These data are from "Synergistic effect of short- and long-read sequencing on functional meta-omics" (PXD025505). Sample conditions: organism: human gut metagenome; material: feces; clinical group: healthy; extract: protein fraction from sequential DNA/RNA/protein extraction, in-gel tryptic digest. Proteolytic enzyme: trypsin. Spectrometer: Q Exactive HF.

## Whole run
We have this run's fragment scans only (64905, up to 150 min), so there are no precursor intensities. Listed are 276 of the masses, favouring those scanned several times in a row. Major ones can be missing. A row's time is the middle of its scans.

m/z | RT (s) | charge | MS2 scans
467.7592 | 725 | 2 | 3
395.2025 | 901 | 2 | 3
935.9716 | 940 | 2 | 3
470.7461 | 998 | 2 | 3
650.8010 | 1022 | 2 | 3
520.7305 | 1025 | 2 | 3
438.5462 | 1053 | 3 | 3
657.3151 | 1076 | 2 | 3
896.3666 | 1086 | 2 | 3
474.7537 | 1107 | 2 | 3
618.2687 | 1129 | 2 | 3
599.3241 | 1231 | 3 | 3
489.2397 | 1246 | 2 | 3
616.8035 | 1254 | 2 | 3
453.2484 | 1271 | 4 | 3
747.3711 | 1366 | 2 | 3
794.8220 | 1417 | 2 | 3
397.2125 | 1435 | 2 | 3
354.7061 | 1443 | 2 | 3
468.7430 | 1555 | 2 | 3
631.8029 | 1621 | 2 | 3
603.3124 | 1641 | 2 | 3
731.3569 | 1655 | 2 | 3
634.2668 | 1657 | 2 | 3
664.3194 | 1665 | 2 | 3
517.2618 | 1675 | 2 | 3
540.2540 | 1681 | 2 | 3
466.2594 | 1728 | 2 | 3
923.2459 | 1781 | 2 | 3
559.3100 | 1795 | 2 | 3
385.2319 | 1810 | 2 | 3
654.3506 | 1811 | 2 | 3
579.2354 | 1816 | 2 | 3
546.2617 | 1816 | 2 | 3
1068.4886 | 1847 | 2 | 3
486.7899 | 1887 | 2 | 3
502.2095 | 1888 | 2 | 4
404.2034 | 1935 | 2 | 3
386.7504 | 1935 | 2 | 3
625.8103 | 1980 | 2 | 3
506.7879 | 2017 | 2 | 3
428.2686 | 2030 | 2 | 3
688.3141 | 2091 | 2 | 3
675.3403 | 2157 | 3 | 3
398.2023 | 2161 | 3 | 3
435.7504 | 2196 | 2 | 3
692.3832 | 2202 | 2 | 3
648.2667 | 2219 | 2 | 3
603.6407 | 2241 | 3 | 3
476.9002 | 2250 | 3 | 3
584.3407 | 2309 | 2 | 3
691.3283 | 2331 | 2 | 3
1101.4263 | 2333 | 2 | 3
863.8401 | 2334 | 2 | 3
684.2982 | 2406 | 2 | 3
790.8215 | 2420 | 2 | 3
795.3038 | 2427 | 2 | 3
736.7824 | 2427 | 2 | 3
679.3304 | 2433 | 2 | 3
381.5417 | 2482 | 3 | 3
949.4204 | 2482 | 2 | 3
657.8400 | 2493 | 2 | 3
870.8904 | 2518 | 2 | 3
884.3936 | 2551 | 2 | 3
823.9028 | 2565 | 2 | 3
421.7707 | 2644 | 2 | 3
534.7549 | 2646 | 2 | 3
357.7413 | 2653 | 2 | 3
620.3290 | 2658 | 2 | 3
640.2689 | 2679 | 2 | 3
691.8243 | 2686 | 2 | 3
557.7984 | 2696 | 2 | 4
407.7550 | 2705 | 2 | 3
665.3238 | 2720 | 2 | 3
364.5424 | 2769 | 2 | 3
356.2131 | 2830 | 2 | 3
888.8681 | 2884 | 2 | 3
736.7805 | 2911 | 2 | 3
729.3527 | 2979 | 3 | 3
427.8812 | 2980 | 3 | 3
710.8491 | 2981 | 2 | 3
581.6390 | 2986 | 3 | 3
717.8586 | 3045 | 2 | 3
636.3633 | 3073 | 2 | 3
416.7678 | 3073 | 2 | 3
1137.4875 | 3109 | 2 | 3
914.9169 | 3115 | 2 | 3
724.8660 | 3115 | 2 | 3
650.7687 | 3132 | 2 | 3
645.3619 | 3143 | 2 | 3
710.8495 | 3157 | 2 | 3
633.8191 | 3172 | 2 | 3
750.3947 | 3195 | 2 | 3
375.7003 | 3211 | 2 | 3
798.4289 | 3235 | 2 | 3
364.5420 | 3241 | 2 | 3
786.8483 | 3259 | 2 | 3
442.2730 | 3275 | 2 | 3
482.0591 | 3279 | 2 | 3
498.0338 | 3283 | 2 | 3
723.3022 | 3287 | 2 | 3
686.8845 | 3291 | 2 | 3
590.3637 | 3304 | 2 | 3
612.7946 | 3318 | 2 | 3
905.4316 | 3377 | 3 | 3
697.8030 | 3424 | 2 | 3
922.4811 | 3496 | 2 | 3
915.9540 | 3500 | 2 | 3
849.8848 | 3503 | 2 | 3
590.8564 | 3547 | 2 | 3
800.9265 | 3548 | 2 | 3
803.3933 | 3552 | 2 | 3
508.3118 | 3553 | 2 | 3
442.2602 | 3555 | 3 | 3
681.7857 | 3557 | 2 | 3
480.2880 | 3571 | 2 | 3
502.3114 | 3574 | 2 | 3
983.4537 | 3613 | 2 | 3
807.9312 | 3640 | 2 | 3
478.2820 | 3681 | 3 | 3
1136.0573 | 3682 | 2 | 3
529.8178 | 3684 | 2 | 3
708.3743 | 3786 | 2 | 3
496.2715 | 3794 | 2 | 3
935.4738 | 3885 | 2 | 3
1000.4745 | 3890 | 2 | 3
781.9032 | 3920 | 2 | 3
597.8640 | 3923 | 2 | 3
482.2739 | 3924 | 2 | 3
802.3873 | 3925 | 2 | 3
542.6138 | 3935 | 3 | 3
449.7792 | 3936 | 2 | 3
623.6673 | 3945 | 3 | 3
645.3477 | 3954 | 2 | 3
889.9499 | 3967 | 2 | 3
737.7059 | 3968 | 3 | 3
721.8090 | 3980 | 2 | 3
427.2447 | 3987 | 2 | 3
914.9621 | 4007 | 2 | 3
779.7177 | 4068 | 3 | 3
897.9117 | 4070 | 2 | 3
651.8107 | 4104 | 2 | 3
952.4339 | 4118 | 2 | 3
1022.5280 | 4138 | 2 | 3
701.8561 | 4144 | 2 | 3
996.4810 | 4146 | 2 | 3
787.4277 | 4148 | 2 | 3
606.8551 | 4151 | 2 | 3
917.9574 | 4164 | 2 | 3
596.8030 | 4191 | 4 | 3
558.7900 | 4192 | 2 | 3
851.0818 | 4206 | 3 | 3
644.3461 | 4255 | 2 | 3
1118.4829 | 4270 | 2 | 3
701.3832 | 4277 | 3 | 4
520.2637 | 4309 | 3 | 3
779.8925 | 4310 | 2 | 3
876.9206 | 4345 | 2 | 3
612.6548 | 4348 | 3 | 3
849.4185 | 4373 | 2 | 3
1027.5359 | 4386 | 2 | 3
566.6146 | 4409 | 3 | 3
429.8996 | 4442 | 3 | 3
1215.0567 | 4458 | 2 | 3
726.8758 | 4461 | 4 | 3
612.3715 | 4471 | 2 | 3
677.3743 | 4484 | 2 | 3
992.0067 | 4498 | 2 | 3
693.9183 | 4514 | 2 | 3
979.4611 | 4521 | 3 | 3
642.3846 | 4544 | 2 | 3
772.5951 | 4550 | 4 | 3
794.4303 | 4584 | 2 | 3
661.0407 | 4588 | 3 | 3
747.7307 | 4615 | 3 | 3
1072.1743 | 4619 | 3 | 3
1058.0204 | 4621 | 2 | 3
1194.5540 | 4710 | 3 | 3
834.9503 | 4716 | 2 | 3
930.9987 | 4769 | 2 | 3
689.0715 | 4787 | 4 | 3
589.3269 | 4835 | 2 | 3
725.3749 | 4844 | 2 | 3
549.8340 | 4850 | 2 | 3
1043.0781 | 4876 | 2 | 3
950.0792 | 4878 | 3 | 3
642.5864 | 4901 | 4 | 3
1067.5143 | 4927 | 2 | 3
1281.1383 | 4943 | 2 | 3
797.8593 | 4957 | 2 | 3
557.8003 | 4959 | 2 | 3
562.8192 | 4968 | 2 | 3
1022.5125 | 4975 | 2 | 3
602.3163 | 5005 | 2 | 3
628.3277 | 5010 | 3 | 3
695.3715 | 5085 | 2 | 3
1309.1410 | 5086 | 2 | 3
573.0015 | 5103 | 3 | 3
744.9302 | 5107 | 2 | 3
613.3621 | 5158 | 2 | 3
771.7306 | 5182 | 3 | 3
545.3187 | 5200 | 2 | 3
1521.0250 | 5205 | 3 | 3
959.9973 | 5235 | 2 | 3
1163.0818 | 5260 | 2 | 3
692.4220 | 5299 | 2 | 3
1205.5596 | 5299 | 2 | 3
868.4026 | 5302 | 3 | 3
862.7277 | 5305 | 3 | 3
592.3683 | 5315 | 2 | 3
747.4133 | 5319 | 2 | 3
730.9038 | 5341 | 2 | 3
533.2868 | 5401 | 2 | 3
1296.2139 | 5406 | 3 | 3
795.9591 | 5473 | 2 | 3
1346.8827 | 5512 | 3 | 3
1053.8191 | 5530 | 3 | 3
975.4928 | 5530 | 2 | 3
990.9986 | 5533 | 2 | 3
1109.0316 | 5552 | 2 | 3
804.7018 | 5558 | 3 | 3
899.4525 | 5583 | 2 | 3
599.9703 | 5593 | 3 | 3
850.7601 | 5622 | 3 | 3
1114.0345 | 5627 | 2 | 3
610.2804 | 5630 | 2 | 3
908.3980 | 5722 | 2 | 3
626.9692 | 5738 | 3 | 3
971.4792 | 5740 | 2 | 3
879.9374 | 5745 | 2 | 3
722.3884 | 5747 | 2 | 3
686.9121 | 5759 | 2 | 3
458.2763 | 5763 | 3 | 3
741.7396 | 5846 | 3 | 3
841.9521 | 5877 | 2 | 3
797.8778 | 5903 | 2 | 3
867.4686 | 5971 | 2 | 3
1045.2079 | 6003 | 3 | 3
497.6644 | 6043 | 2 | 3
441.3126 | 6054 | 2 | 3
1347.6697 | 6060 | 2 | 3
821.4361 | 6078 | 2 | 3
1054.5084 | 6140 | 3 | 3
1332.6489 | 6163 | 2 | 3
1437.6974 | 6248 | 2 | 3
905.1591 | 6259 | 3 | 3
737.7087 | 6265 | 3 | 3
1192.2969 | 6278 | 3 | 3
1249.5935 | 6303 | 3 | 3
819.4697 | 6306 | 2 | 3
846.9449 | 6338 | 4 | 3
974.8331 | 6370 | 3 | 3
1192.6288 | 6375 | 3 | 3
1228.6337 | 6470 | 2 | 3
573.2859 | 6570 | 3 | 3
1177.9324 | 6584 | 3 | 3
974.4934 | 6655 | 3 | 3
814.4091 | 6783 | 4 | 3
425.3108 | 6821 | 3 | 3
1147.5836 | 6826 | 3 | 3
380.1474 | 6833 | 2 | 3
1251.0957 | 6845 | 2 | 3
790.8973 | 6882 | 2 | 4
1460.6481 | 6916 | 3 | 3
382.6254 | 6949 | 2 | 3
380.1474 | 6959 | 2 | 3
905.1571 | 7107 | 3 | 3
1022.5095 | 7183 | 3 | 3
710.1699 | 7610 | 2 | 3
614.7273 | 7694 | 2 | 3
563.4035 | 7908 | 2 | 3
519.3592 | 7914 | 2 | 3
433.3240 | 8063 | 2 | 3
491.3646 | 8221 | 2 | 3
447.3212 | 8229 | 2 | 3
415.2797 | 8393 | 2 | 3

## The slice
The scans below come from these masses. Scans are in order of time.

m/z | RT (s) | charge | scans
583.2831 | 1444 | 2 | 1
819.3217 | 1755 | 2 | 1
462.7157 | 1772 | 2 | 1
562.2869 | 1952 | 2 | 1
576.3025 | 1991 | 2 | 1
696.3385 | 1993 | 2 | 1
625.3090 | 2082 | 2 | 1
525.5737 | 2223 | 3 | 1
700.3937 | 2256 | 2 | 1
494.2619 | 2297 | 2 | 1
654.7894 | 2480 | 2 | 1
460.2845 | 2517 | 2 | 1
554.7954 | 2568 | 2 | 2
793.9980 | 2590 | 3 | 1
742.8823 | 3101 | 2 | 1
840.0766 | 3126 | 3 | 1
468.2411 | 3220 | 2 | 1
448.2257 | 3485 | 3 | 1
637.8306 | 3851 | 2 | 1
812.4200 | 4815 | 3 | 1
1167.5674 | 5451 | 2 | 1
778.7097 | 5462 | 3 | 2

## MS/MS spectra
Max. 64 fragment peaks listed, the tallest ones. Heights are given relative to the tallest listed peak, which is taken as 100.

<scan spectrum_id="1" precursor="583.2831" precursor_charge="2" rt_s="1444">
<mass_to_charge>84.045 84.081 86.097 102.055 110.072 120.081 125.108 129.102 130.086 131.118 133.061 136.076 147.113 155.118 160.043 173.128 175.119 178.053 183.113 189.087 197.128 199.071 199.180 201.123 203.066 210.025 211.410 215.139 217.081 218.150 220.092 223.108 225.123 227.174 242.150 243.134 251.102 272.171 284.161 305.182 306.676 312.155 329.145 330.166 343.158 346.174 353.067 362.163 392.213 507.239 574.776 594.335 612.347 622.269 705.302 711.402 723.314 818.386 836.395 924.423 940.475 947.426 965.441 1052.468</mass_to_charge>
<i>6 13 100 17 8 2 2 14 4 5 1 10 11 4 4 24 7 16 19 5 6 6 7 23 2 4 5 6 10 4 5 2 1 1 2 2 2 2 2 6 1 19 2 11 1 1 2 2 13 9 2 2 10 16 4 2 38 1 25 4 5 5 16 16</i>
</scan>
Interpreted peaks: imm. E-H2O at 84.045; imm. K-NH3 at 84.081; imm. L/I at 86.097; imm. E at 102.055; y_1-H2O at 129.102; y_1-NH3 at 130.086; y_1 at 147.113; a_2 at 173.128; b_2-H2O at 183.113; int SE-CO at 189.087; int LT-H2O at 197.128; int SE-H2O at 199.071; b_2 at 201.123; int DS at 203.066; int LT at 215.139; int SE at 217.081; y_2 at 218.150; int EL-H2O at 225.123; int EL at 243.134; y_3 at 305.182; b_3-H2O at 312.155; b_3 at 330.166; y_7++ at 362.163; y_4 at 392.213; y_5 at 507.239; y_6 at 622.269; y_7-H2O at 705.302; y_7 at 723.314; y_8-H2O at 818.386; y_8 at 836.395; y_9-H2O at 947.426; y_9 at 965.441; y_10 at 1052.468
Potential peptides:
  LSELTDDSSAK: secure

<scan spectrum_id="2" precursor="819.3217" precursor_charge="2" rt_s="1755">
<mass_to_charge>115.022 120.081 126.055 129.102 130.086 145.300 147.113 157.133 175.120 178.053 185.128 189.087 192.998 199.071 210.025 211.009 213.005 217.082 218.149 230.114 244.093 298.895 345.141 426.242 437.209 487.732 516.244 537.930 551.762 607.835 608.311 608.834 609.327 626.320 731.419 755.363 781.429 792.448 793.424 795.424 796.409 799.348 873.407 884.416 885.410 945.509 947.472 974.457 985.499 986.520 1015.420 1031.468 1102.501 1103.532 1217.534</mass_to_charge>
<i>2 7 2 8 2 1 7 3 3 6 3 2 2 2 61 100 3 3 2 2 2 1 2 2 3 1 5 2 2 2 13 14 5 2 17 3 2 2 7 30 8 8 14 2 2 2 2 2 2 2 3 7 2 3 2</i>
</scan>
Interpreted peaks: none made
Potential peptides: unidentified

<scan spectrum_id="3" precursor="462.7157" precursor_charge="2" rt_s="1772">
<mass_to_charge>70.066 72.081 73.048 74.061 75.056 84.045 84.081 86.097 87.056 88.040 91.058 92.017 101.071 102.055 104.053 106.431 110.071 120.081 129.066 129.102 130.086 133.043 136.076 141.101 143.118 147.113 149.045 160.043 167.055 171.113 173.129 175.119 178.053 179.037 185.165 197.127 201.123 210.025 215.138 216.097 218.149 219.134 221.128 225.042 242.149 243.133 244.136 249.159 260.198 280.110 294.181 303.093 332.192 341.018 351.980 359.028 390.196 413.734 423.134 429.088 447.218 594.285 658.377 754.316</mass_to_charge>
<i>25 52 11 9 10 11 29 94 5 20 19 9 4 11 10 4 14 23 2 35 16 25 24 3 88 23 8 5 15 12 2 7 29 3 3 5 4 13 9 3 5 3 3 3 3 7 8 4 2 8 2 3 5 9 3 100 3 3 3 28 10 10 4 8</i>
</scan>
Interpreted peaks: imm. K-NH3 at 84.081; imm. L/I at 86.097; imm. N at 87.056; imm. D at 88.040; imm. F at 120.081; y_1-H2O at 129.102; y_1-NH3 at 130.086; imm. C(cam) at 133.043; a_2 at 143.118; y_1 at 147.113; b_2 at 171.113; y_2-NH3 at 201.123; y_2 at 218.149; y_3 at 332.192; int C(cam)FD at 423.134; y_4 at 447.218; y_5 at 594.285; y_6 at 754.316
Potential peptides:
  GIC(cam)FDNAK: secure

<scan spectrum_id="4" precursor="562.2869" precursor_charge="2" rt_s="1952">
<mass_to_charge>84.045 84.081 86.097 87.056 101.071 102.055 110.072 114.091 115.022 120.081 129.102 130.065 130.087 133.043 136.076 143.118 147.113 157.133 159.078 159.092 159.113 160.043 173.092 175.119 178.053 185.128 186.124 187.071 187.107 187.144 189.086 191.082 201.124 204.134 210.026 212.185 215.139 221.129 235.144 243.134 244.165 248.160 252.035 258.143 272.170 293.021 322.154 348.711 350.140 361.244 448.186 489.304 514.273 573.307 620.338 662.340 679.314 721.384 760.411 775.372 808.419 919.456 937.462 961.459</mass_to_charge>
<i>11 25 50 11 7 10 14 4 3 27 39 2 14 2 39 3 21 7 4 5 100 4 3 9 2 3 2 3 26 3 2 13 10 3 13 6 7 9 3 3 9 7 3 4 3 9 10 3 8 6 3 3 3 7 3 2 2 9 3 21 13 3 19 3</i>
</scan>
Interpreted peaks: imm. E-H2O at 84.045; imm. K-NH3 at 84.081; imm. L/I at 86.097; imm. Q at 101.071; imm. E at 102.055; y_1-H2O at 129.102; y_1-NH3 at 130.087; y_1 at 147.113; a_2 at 159.113; b_2 at 187.107; int IT-CO at 187.144; int ST at 189.086; int IT at 215.139; y_2 at 248.160; y_3 at 361.244; int STMQ at 448.186; y_4 at 489.304; y_5 at 620.338; y_6 at 721.384; y_7 at 808.419; y_8-H2O at 919.456; y_8 at 937.462
Potential peptides:
  SVESTMQITK: secure

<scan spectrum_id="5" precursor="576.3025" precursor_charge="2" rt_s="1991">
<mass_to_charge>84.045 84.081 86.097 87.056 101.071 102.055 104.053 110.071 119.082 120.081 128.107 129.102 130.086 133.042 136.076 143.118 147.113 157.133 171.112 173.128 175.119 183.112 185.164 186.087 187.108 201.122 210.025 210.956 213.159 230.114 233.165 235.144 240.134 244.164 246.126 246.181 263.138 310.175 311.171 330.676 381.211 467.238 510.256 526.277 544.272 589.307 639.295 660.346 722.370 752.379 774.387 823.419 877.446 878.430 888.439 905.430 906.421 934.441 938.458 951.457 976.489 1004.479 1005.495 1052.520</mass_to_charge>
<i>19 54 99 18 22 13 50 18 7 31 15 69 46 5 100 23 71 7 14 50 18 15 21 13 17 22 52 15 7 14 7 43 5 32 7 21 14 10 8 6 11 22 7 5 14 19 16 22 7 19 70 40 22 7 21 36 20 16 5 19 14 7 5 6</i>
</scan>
Interpreted peaks: imm. E-H2O at 84.045; imm. K-NH3 at 84.081; imm. L/I at 86.097; imm. Q at 101.071; imm. E at 102.055; y_1-H2O at 129.102; y_1-NH3 at 130.086; imm. Y at 136.076; y_1 at 147.113; a_2 at 173.128; b_2-H2O at 183.112; b_2 at 201.122; y_2 at 310.175; b_3-H2O at 311.171; y_3 at 381.211; y_8-H2O++ at 467.238; y_4 at 510.256; y_5 at 639.295; y_6 at 752.379; y_7 at 823.419; y_8-NH3 at 934.441; y_9 at 1052.520
Potential peptides:
  VTQALEEAYK: secure

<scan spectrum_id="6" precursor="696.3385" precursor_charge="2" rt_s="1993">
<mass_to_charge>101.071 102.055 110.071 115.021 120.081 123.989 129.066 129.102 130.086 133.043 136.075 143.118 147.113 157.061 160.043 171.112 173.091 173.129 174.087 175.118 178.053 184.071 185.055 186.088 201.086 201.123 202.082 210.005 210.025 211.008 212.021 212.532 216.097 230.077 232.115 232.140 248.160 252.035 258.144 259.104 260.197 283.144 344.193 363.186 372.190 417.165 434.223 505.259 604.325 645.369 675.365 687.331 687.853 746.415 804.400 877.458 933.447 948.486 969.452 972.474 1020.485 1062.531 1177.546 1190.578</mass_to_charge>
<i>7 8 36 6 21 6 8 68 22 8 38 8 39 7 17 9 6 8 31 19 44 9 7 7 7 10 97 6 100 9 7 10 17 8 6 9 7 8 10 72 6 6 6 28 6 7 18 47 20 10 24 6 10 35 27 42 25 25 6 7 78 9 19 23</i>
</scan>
Interpreted peaks: imm. E at 102.055; y_1-H2O at 129.102; y_1-NH3 at 130.086; int GL-CO at 143.118; y_1 at 147.113; int GL at 171.112; int EA-CO at 173.091; int LS-CO at 173.129; a_2 at 174.087; b_2-H2O at 184.071; b_2-NH3 at 185.055; int EA at 201.086; int LS at 201.123; b_2 at 202.082; y_2-H2O at 258.144; b_3 at 259.104; a_4 at 344.193; y_3 at 363.186; b_4 at 372.190; y_4 at 434.223; y_5 at 505.259; y_6 at 604.325; y_7 at 675.365; prec-H2O++ at 687.331; y_8 at 804.400; y_9 at 933.447; y_10 at 1020.485; y_12 at 1190.578
Potential peptides:
  NSGLSEEAVAASEK: secure

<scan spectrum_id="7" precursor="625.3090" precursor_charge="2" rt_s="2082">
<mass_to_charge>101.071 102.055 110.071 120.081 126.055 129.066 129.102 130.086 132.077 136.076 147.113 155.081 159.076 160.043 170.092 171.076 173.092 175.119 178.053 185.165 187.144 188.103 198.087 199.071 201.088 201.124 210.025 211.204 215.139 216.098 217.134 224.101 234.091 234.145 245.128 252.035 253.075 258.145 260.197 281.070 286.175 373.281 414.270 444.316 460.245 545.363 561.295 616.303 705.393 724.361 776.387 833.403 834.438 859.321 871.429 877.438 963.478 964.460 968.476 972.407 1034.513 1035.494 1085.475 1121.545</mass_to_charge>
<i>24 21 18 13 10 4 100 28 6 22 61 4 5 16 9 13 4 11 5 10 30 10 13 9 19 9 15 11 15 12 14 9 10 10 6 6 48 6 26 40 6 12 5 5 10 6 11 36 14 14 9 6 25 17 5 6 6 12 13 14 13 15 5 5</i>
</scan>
Interpreted peaks: a_1 at 101.071; imm. E at 102.055; y_1-H2O at 129.102; y_1-NH3 at 130.086; y_1 at 147.113; a_2 at 188.103; b_2-H2O at 198.087; b_2-NH3 at 199.071; b_2 at 216.098; y_2 at 260.197; int TAL at 286.175; y_3 at 373.281; y_4 at 444.316; y_5 at 545.363; prec-H2O++ at 616.303; y_6 at 705.393; y_7 at 834.438; b_8-H2O at 859.321; y_8 at 963.478; b_9-H2O at 972.407; y_9 at 1034.513; b_10-H2O at 1085.475; y_10 at 1121.545
Potential peptides:
  QSAEEC(cam)TALLK: secure

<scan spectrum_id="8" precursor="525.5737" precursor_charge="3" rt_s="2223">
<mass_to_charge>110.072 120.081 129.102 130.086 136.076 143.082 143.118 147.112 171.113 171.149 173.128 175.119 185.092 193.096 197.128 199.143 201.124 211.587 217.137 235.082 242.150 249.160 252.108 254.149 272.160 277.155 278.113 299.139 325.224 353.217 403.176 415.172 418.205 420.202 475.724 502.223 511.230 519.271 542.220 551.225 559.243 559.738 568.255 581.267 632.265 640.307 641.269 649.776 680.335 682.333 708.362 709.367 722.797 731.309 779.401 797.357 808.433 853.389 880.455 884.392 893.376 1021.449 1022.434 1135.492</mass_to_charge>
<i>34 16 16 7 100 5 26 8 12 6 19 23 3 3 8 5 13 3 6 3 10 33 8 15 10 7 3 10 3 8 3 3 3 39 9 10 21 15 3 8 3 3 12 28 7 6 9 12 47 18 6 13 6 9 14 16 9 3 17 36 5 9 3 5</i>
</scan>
Interpreted peaks: imm. H at 110.072; imm. Y at 136.076; y_1 at 175.119; a_2 at 249.160; int NH at 252.108; b_2 at 277.155; int YN at 278.113; y_4-NH3 at 403.176; int YNH at 415.172; y_4 at 420.202; y_9-H2O++ at 502.223; y_9++ at 511.230; y_5 at 519.271; y_10-H2O++ at 559.243; y_10-NH3++ at 559.738; y_10++ at 568.255; y_11-NH3++ at 641.269; y_11++ at 649.776; y_6 at 682.333; y_12-NH3++ at 722.797; y_12++ at 731.309; y_7 at 797.357; y_8 at 884.392; b_7 at 893.376; y_9 at 1021.449; y_10 at 1135.492
Potential peptides:
  IYYNHSDYVGGMR: secure

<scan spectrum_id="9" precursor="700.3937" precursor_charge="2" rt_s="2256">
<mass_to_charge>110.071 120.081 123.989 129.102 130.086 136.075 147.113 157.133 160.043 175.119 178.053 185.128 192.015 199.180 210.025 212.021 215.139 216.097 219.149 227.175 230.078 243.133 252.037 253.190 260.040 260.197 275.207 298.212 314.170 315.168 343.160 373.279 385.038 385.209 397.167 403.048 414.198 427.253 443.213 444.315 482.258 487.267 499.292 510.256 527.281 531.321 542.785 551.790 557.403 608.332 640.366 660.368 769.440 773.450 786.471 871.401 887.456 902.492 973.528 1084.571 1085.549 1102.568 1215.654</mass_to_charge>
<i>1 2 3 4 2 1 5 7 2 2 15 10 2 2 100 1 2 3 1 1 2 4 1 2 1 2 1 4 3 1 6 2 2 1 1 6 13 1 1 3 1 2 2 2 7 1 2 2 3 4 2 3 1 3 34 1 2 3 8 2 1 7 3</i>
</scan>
Interpreted peaks: y_1-H2O at 129.102; y_1-NH3 at 130.086; y_1 at 147.113; a_2 at 157.133; b_2 at 185.128; y_2 at 275.207; b_3 at 298.212; int IEA at 314.170; b_4 at 427.253; int IEAE at 443.213; y_8++ at 487.267; y_4 at 531.321; y_9-H2O++ at 542.785; y_9++ at 551.790; y_10++ at 608.332; y_5 at 660.368; y_6 at 773.450; y_7 at 902.492; y_8 at 973.528; y_9-H2O at 1084.571; y_9-NH3 at 1085.549; y_9 at 1102.568; y_10 at 1215.654
Potential peptides:
  ALIEAELEQQKK: secure

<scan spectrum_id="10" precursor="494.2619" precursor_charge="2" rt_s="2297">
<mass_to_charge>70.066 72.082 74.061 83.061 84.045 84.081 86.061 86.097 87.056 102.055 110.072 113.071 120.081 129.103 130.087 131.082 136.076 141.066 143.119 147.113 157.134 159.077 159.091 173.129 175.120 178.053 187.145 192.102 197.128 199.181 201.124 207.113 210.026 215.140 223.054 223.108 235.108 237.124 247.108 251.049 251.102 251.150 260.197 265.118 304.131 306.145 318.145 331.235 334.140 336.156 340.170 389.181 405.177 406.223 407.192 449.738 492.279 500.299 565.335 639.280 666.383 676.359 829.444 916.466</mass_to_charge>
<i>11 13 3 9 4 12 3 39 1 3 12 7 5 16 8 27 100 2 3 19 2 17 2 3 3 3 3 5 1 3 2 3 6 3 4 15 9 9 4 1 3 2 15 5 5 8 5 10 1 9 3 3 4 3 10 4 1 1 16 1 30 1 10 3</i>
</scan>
Interpreted peaks: imm. T at 74.061; imm. K-NH3 at 84.081; imm. L/I at 86.097; y_1-H2O at 129.103; y_1-NH3 at 130.087; a_2 at 131.082; imm. Y at 136.076; b_2-H2O at 141.066; y_1 at 147.113; b_2 at 159.077; int AY-CO at 207.113; int SY-CO at 223.108; int AY at 235.108; int YT-CO at 237.124; int YT-H2O at 247.108; int SY at 251.102; y_2 at 260.197; int YT at 265.118; b_3-H2O at 304.131; int AYA at 306.145; int YTA-H2O at 318.145; y_3 at 331.235; int YTA at 336.156; b_4-H2O at 405.177; y_7-H2O++ at 406.223; int TAYA at 407.192; y_8-H2O++ at 449.738; y_5 at 565.335; b_6-H2O at 639.280; y_6 at 666.383; y_7 at 829.444
Potential peptides:
  ASYTAYALK: secure

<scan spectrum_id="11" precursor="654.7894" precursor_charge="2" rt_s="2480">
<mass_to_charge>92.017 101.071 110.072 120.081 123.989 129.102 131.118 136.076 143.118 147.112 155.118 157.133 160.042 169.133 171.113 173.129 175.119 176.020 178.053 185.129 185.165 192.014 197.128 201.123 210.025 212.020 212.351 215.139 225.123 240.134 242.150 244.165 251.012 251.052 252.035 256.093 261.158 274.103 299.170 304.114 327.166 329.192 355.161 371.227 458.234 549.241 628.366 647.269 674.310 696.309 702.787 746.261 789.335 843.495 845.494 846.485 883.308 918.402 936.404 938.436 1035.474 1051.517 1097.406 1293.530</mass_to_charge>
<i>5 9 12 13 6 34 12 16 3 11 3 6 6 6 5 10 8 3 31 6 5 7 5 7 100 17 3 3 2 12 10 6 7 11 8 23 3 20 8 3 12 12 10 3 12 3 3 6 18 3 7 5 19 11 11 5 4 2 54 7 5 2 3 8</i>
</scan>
Interpreted peaks: imm. F at 120.081; y_1 at 175.119; b_3-H2O at 256.093; b_3 at 274.103; y_3 at 329.192; b_4-H2O at 355.161; y_4 at 458.234; y_6 at 674.310; y_7 at 789.335; y_8 at 936.404; y_9 at 1035.474
Potential peptides:
  GDTVFDTDEGPR: secure

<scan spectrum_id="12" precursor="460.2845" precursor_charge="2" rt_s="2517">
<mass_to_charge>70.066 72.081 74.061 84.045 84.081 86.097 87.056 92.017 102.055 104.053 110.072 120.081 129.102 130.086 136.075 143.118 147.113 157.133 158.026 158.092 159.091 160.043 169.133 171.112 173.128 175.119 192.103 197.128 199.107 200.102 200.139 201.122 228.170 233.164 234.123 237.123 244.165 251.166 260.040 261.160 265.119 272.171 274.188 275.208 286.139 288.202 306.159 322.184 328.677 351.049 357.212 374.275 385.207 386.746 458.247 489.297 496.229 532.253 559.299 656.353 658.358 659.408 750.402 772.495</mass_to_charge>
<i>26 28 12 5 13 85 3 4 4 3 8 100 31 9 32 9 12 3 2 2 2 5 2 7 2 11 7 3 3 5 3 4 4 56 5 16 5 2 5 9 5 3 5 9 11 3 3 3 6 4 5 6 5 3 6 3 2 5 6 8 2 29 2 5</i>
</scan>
Interpreted peaks: imm. V at 72.081; imm. K-NH3 at 84.081; imm. L/I at 86.097; imm. F at 120.081; y_1-H2O at 129.102; y_1-NH3 at 130.086; int LG-CO at 143.118; y_1 at 147.113; int LG at 171.112; int VK at 228.170; a_2 at 233.164; b_2 at 261.160; y_2 at 275.208; int GLD at 286.139; y_3 at 374.275; int GLDV at 385.207; y_7++ at 386.746; y_4 at 489.297; y_6 at 659.408; y_7 at 772.495
Potential peptides:
  FLGLDVKK: secure

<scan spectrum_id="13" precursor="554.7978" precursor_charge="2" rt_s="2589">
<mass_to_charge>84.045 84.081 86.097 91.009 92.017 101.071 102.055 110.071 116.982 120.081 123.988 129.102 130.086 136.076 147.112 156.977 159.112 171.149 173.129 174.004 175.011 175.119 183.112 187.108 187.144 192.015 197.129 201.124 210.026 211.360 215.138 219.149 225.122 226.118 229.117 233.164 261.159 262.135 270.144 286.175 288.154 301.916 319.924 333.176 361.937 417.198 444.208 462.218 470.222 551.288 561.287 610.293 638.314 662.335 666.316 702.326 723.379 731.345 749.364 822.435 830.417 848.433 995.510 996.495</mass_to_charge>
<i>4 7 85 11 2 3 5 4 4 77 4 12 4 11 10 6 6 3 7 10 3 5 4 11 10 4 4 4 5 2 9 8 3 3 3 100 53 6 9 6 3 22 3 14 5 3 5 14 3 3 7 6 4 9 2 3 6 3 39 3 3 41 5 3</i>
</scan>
Interpreted peaks: imm. E-H2O at 84.045; imm. K-NH3 at 84.081; imm. L/I at 86.097; imm. E at 102.055; imm. F at 120.081; y_1-H2O at 129.102; y_1-NH3 at 130.086; y_1 at 147.112; int VS-CO at 159.112; int TV-CO at 173.129; int TV-H2O at 183.112; int VS at 187.108; int TV at 201.124; int VE at 229.117; a_2 at 233.164; b_2 at 261.159; int VST-H2O at 270.144; int VST at 288.154; y_3 at 333.176; int STVE at 417.198; y_4-H2O at 444.208; y_4 at 462.218; y_5 at 561.287; y_6 at 662.335; y_7 at 749.364; y_8-H2O at 830.417; y_8 at 848.433; y_9 at 995.510
Potential peptides:
  LFVSTVEADK: secure

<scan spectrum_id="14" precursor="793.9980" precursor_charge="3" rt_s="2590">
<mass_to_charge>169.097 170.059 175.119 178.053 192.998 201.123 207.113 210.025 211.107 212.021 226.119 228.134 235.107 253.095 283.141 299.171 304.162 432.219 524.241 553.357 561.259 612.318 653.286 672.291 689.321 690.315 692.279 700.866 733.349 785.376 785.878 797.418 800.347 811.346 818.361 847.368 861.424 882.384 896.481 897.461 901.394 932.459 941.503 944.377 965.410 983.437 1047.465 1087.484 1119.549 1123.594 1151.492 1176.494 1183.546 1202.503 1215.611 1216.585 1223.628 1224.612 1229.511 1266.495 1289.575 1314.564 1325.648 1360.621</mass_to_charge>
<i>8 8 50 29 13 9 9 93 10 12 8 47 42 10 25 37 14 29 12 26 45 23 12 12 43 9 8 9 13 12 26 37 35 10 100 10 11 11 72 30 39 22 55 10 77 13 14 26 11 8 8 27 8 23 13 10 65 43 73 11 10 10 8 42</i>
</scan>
Interpreted peaks: y_1 at 175.119; y_2 at 304.162; y_3 at 432.219; b_5 at 524.241; y_4 at 561.259; b_6 at 653.286; y_5-NH3 at 672.291; y_5 at 689.321; y_6-H2O at 800.347; b_8 at 811.346; y_6 at 818.361; b_9 at 882.384; y_7-CH4SO at 901.394; y_7 at 965.410; b_10 at 983.437; y_8 at 1151.492; y_9-CH4SO at 1202.503; b_12 at 1229.511; y_9 at 1266.495
Potential peptides:
  IGDTHEGTATMDWM(ox)EQEQER: secure

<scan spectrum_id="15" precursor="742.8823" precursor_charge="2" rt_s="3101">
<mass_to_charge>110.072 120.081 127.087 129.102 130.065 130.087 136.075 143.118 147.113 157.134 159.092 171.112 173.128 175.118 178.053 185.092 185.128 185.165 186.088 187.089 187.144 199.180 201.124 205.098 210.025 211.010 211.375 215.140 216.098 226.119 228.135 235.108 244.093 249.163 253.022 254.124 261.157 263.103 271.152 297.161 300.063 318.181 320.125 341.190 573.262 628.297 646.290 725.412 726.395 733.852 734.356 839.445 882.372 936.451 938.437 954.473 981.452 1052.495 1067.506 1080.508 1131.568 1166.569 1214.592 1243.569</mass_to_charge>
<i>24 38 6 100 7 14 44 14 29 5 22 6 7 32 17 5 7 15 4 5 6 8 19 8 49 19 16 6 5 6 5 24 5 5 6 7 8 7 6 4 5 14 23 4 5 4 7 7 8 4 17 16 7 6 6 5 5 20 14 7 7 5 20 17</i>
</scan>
Interpreted peaks: imm. F at 120.081; y_1-H2O at 129.102; y_1-NH3 at 130.087; imm. Y at 136.075; y_1 at 147.113; y_2 at 261.157; prec-NH3++ at 734.356; y_8 at 882.372; y_9 at 981.452; y_10 at 1080.508; y_11 at 1243.569
Potential peptides:
  KLYVVDAFC(cam)GANK: secure

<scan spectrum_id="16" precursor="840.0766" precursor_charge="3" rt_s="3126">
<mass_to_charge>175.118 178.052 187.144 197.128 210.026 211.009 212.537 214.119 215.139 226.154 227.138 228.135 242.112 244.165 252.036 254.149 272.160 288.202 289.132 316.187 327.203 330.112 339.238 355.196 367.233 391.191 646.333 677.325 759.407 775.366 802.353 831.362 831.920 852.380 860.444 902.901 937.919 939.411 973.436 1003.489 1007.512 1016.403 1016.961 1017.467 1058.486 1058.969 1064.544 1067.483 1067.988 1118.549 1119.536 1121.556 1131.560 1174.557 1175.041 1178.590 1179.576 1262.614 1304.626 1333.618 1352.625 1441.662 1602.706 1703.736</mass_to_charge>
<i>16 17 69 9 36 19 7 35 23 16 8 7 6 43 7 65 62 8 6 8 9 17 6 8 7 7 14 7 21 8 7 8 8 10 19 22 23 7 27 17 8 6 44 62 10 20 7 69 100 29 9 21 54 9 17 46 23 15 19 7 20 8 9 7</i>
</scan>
Interpreted peaks: y_2-H2O at 226.154; y_2-NH3 at 227.138; y_2 at 244.165; b_3-H2O at 254.149; b_3 at 272.160; int TIT at 316.187; b_4-H2O at 367.233; y_5 at 646.333; y_6 at 775.366; y_15++ at 937.919; y_16++ at 973.436; y_17++ at 1016.961; y_17++ 13C at 1017.467; y_18-H2O++ at 1058.486; y_18-NH3++ at 1058.969; y_18++ at 1067.483; y_18++ 13C at 1067.988; y_9 at 1118.549; y_20++ at 1174.557; y_10 at 1304.626
Potential peptides:
  GITITSAATTC(cam)HWTLEENC(cam)KPK: secure

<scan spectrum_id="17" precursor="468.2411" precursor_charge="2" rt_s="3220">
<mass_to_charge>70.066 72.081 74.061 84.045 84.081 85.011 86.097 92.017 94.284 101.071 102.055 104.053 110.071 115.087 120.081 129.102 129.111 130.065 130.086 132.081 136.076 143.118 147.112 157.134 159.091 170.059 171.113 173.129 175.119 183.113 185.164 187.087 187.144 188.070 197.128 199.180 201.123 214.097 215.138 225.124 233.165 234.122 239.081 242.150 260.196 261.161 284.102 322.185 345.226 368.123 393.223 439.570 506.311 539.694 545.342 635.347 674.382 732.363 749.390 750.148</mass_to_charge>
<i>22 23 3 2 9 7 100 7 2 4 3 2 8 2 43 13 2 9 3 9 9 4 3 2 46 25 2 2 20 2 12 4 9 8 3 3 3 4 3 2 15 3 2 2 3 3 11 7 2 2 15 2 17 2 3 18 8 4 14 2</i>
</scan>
Interpreted peaks: imm. E-H2O at 84.045; imm. L/I at 86.097; imm. E at 102.055; imm. F at 120.081; imm. R at 129.111; imm. W at 159.091; y_1 at 175.119; b_2-NH3 at 284.102; y_2 at 322.185; y_3 at 393.223; y_4 at 506.311; y_5 at 635.347; y_6-NH3 at 732.363; y_6 at 749.390
Potential peptides:
  WNELAFR: secure

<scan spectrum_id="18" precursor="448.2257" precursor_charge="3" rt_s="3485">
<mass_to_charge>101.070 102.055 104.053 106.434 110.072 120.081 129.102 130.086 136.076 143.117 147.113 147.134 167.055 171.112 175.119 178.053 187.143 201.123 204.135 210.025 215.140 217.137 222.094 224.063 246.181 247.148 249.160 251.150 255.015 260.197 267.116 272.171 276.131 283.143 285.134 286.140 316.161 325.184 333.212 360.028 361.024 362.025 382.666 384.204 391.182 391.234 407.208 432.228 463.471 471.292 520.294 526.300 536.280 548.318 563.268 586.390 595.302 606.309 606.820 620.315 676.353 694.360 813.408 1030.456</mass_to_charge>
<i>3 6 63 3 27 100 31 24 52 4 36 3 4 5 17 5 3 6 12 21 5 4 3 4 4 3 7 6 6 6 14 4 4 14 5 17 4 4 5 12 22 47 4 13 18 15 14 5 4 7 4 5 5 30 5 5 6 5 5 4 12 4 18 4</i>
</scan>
Interpreted peaks: imm. M at 104.053; imm. H at 110.072; y_1-H2O at 129.102; y_1-NH3 at 130.086; y_1 at 147.113; y_2 at 246.181; int GDL at 286.140; y_3 at 333.212; y_7++ at 407.208; y_9++ at 520.294; y_5 at 563.268; y_11++ at 606.309; y_6 at 676.353; y_7 at 813.408
Potential peptides:
  MGDLLHLDDSVK: secure

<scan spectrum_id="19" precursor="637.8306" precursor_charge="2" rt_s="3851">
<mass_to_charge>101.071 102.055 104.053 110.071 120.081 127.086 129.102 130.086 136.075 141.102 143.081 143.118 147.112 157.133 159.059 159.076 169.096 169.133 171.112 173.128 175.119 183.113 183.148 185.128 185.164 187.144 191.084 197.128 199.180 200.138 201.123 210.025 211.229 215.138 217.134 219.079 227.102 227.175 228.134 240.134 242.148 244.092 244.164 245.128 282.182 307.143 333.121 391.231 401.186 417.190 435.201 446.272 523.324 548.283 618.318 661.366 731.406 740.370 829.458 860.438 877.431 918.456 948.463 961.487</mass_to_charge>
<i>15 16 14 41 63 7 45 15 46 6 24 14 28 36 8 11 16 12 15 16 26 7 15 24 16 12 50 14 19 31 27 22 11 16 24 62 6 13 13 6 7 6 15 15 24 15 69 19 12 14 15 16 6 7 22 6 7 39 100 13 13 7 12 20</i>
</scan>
Interpreted peaks: imm. Q at 101.071; imm. M at 104.053; y_1-H2O at 129.102; y_1-NH3 at 130.086; y_1 at 147.112; a_2 at 191.084; b_2 at 219.079; int IPA at 282.182; y_2 at 307.143; b_3 at 333.121; y_3-H2O at 417.190; y_3 at 435.201; int PALIQ at 523.324; y_4 at 548.283; y_5 at 661.366; y_7 at 829.458
Potential peptides:
  SMNIPALIQC(cam)K: probable

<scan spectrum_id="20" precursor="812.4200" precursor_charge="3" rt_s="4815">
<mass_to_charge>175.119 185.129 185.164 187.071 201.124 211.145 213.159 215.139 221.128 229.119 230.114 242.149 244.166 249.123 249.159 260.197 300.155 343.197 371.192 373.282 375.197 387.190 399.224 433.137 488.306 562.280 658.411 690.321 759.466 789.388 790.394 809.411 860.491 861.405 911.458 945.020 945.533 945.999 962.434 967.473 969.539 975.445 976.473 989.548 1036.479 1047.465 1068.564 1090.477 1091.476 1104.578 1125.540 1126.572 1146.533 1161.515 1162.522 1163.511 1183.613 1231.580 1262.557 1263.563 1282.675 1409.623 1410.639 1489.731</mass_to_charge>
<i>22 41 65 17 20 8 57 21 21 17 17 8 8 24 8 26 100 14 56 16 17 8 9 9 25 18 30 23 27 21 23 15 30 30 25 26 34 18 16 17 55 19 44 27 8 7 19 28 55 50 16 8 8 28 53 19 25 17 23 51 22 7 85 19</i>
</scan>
Interpreted peaks: b_2 at 185.129; y_2 at 260.197; b_3 at 300.155; a_4 at 343.197; b_4 at 371.192; y_3 at 373.282; int GIDI at 399.224; y_4 at 488.306; y_6 at 658.411; y_7 at 759.466; y_15++ at 809.411; y_17++ at 911.458; y_18-NH3++ at 967.473; y_9 at 989.548; y_10 at 1104.578; y_21++ at 1125.540; b_12 at 1231.580; y_14 at 1489.731
Potential peptides:
  ALDALEGFKGDNVDETTGIDIIK via the M+1 peak: secure

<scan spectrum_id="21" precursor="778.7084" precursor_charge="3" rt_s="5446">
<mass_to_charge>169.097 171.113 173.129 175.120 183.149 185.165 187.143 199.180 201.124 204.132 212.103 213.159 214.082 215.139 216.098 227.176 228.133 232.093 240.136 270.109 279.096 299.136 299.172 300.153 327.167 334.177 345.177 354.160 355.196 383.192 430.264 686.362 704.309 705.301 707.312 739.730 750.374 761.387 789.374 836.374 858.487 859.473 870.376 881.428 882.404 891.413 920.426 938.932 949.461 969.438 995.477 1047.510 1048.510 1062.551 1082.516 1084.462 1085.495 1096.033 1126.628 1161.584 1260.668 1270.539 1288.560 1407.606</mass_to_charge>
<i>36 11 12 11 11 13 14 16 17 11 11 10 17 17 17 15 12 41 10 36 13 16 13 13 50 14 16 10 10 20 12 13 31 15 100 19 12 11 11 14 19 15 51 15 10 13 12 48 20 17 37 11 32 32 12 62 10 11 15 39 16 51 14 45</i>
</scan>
Interpreted peaks: int IG at 171.113; int SL-CO at 173.129; y_1 at 175.120; int LI-CO at 199.180; int SL at 201.124; b_3-H2O at 214.082; int LI at 227.176; b_3 at 232.093; int IDA at 300.153; b_4-H2O at 327.167; b_4 at 345.177; y_6++ at 354.160; y_11++ at 704.309; y_6 at 707.312; y_13++ at 789.374; y_7 at 870.376; y_15++ at 881.428; y_16++ at 938.932; y_8 at 969.438; y_17++ at 995.477; y_9 at 1084.462; y_10 at 1270.539; y_11 at 1407.606
Potential peptides:
  SGSLIDAIGLHWDVYPSSC(pam)SR: favoured

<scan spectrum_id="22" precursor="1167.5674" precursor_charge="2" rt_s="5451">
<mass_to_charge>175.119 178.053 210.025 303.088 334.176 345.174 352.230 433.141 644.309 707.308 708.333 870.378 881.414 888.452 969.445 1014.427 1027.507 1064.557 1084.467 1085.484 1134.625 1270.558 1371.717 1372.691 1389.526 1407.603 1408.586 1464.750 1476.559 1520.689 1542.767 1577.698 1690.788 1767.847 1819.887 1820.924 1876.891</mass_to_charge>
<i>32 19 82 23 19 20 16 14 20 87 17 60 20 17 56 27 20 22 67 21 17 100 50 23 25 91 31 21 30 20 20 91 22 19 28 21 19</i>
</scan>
Interpreted peaks: y_1 at 175.119; b_4 at 345.174; b_7 at 644.309; y_6 at 707.308; y_7 at 870.378; y_15++ at 881.414; y_8 at 969.445; b_11 at 1064.557; y_9 at 1084.467; y_10 at 1270.558; y_11 at 1407.603; b_14 at 1464.750; y_12 at 1520.689; y_13 at 1577.698; y_14 at 1690.788; y_16 at 1876.891
Potential peptides:
  SGSLIDAIGLHWDVYPSSC(pam)SR: favoured

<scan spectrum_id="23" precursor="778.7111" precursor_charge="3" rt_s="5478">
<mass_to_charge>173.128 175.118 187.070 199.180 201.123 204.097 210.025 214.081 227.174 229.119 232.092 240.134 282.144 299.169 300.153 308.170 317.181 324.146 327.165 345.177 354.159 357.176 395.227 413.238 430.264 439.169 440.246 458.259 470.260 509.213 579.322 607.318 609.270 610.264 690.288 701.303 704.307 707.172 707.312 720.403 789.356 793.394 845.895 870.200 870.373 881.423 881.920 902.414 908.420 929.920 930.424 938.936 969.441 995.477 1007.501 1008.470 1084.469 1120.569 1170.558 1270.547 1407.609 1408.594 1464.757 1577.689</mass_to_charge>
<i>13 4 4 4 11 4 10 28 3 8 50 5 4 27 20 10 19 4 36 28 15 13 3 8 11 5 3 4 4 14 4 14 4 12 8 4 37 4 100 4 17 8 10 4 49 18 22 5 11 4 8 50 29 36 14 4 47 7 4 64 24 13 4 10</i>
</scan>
Interpreted peaks: int SL-CO at 173.128; y_1 at 175.118; int DA at 187.070; int LI-CO at 199.180; int SL at 201.123; a_3 at 204.097; b_3-H2O at 214.081; int LI at 227.174; int ID at 229.119; b_3 at 232.092; int IDA at 300.153; int GLH at 308.170; a_4 at 317.181; int HW at 324.146; b_4-H2O at 327.165; b_4 at 345.177; y_6++ at 354.159; int DAIG at 357.176; int LIDA at 413.238; a_5 at 430.264; int HWD at 439.169; b_5-H2O at 440.246; b_5 at 458.259; y_5 at 610.264; y_6-NH3 at 690.288; y_11++ at 704.307; y_6 at 707.312; y_13++ at 789.356; y_14++ at 845.895; y_7 at 870.373; y_15++ at 881.423; y_15++ 13C at 881.920; y_16-H2O++ at 929.920; y_16-NH3++ at 930.424; y_16++ at 938.936; y_8 at 969.441; y_17++ at 995.477; y_9 at 1084.469; y_10 at 1270.547; y_11 at 1407.609; b_14 at 1464.757
Potential peptides:
  SGSLIDAIGLHWDVYPSSC(pam)SR: favoured

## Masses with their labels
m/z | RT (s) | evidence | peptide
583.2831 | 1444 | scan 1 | LSELTDDSSAK
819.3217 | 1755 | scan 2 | no label
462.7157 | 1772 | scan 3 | GIC(cam)FDNAK
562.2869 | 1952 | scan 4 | SVESTMQITK
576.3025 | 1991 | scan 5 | VTQALEEAYK
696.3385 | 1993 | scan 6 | NSGLSEEAVAASEK
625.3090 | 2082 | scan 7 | QSAEEC(cam)TALLK
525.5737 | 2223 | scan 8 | IYYNHSDYVGGMR
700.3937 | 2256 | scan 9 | ALIEAELEQQKK
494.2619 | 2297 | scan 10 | ASYTAYALK
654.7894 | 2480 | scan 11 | GDTVFDTDEGPR
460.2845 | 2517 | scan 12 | FLGLDVKK
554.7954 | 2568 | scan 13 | LFVSTVEADK
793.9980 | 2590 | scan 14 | IGDTHEGTATMDWM(ox)EQEQER
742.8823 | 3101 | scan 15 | KLYVVDAFC(cam)GANK
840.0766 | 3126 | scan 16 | GITITSAATTC(cam)HWTLEENC(cam)KPK
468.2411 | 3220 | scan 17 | WNELAFR
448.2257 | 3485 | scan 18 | MGDLLHLDDSVK
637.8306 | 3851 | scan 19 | SMNIPALIQC(cam)K
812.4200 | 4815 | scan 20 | ALDALEGFKGDNVDETTGIDIIK via the M+1 peak
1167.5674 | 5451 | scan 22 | SGSLIDAIGLHWDVYPSSC(pam)SR (uncertain)
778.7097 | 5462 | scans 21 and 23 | SGSLIDAIGLHWDVYPSSC(pam)SR (uncertain)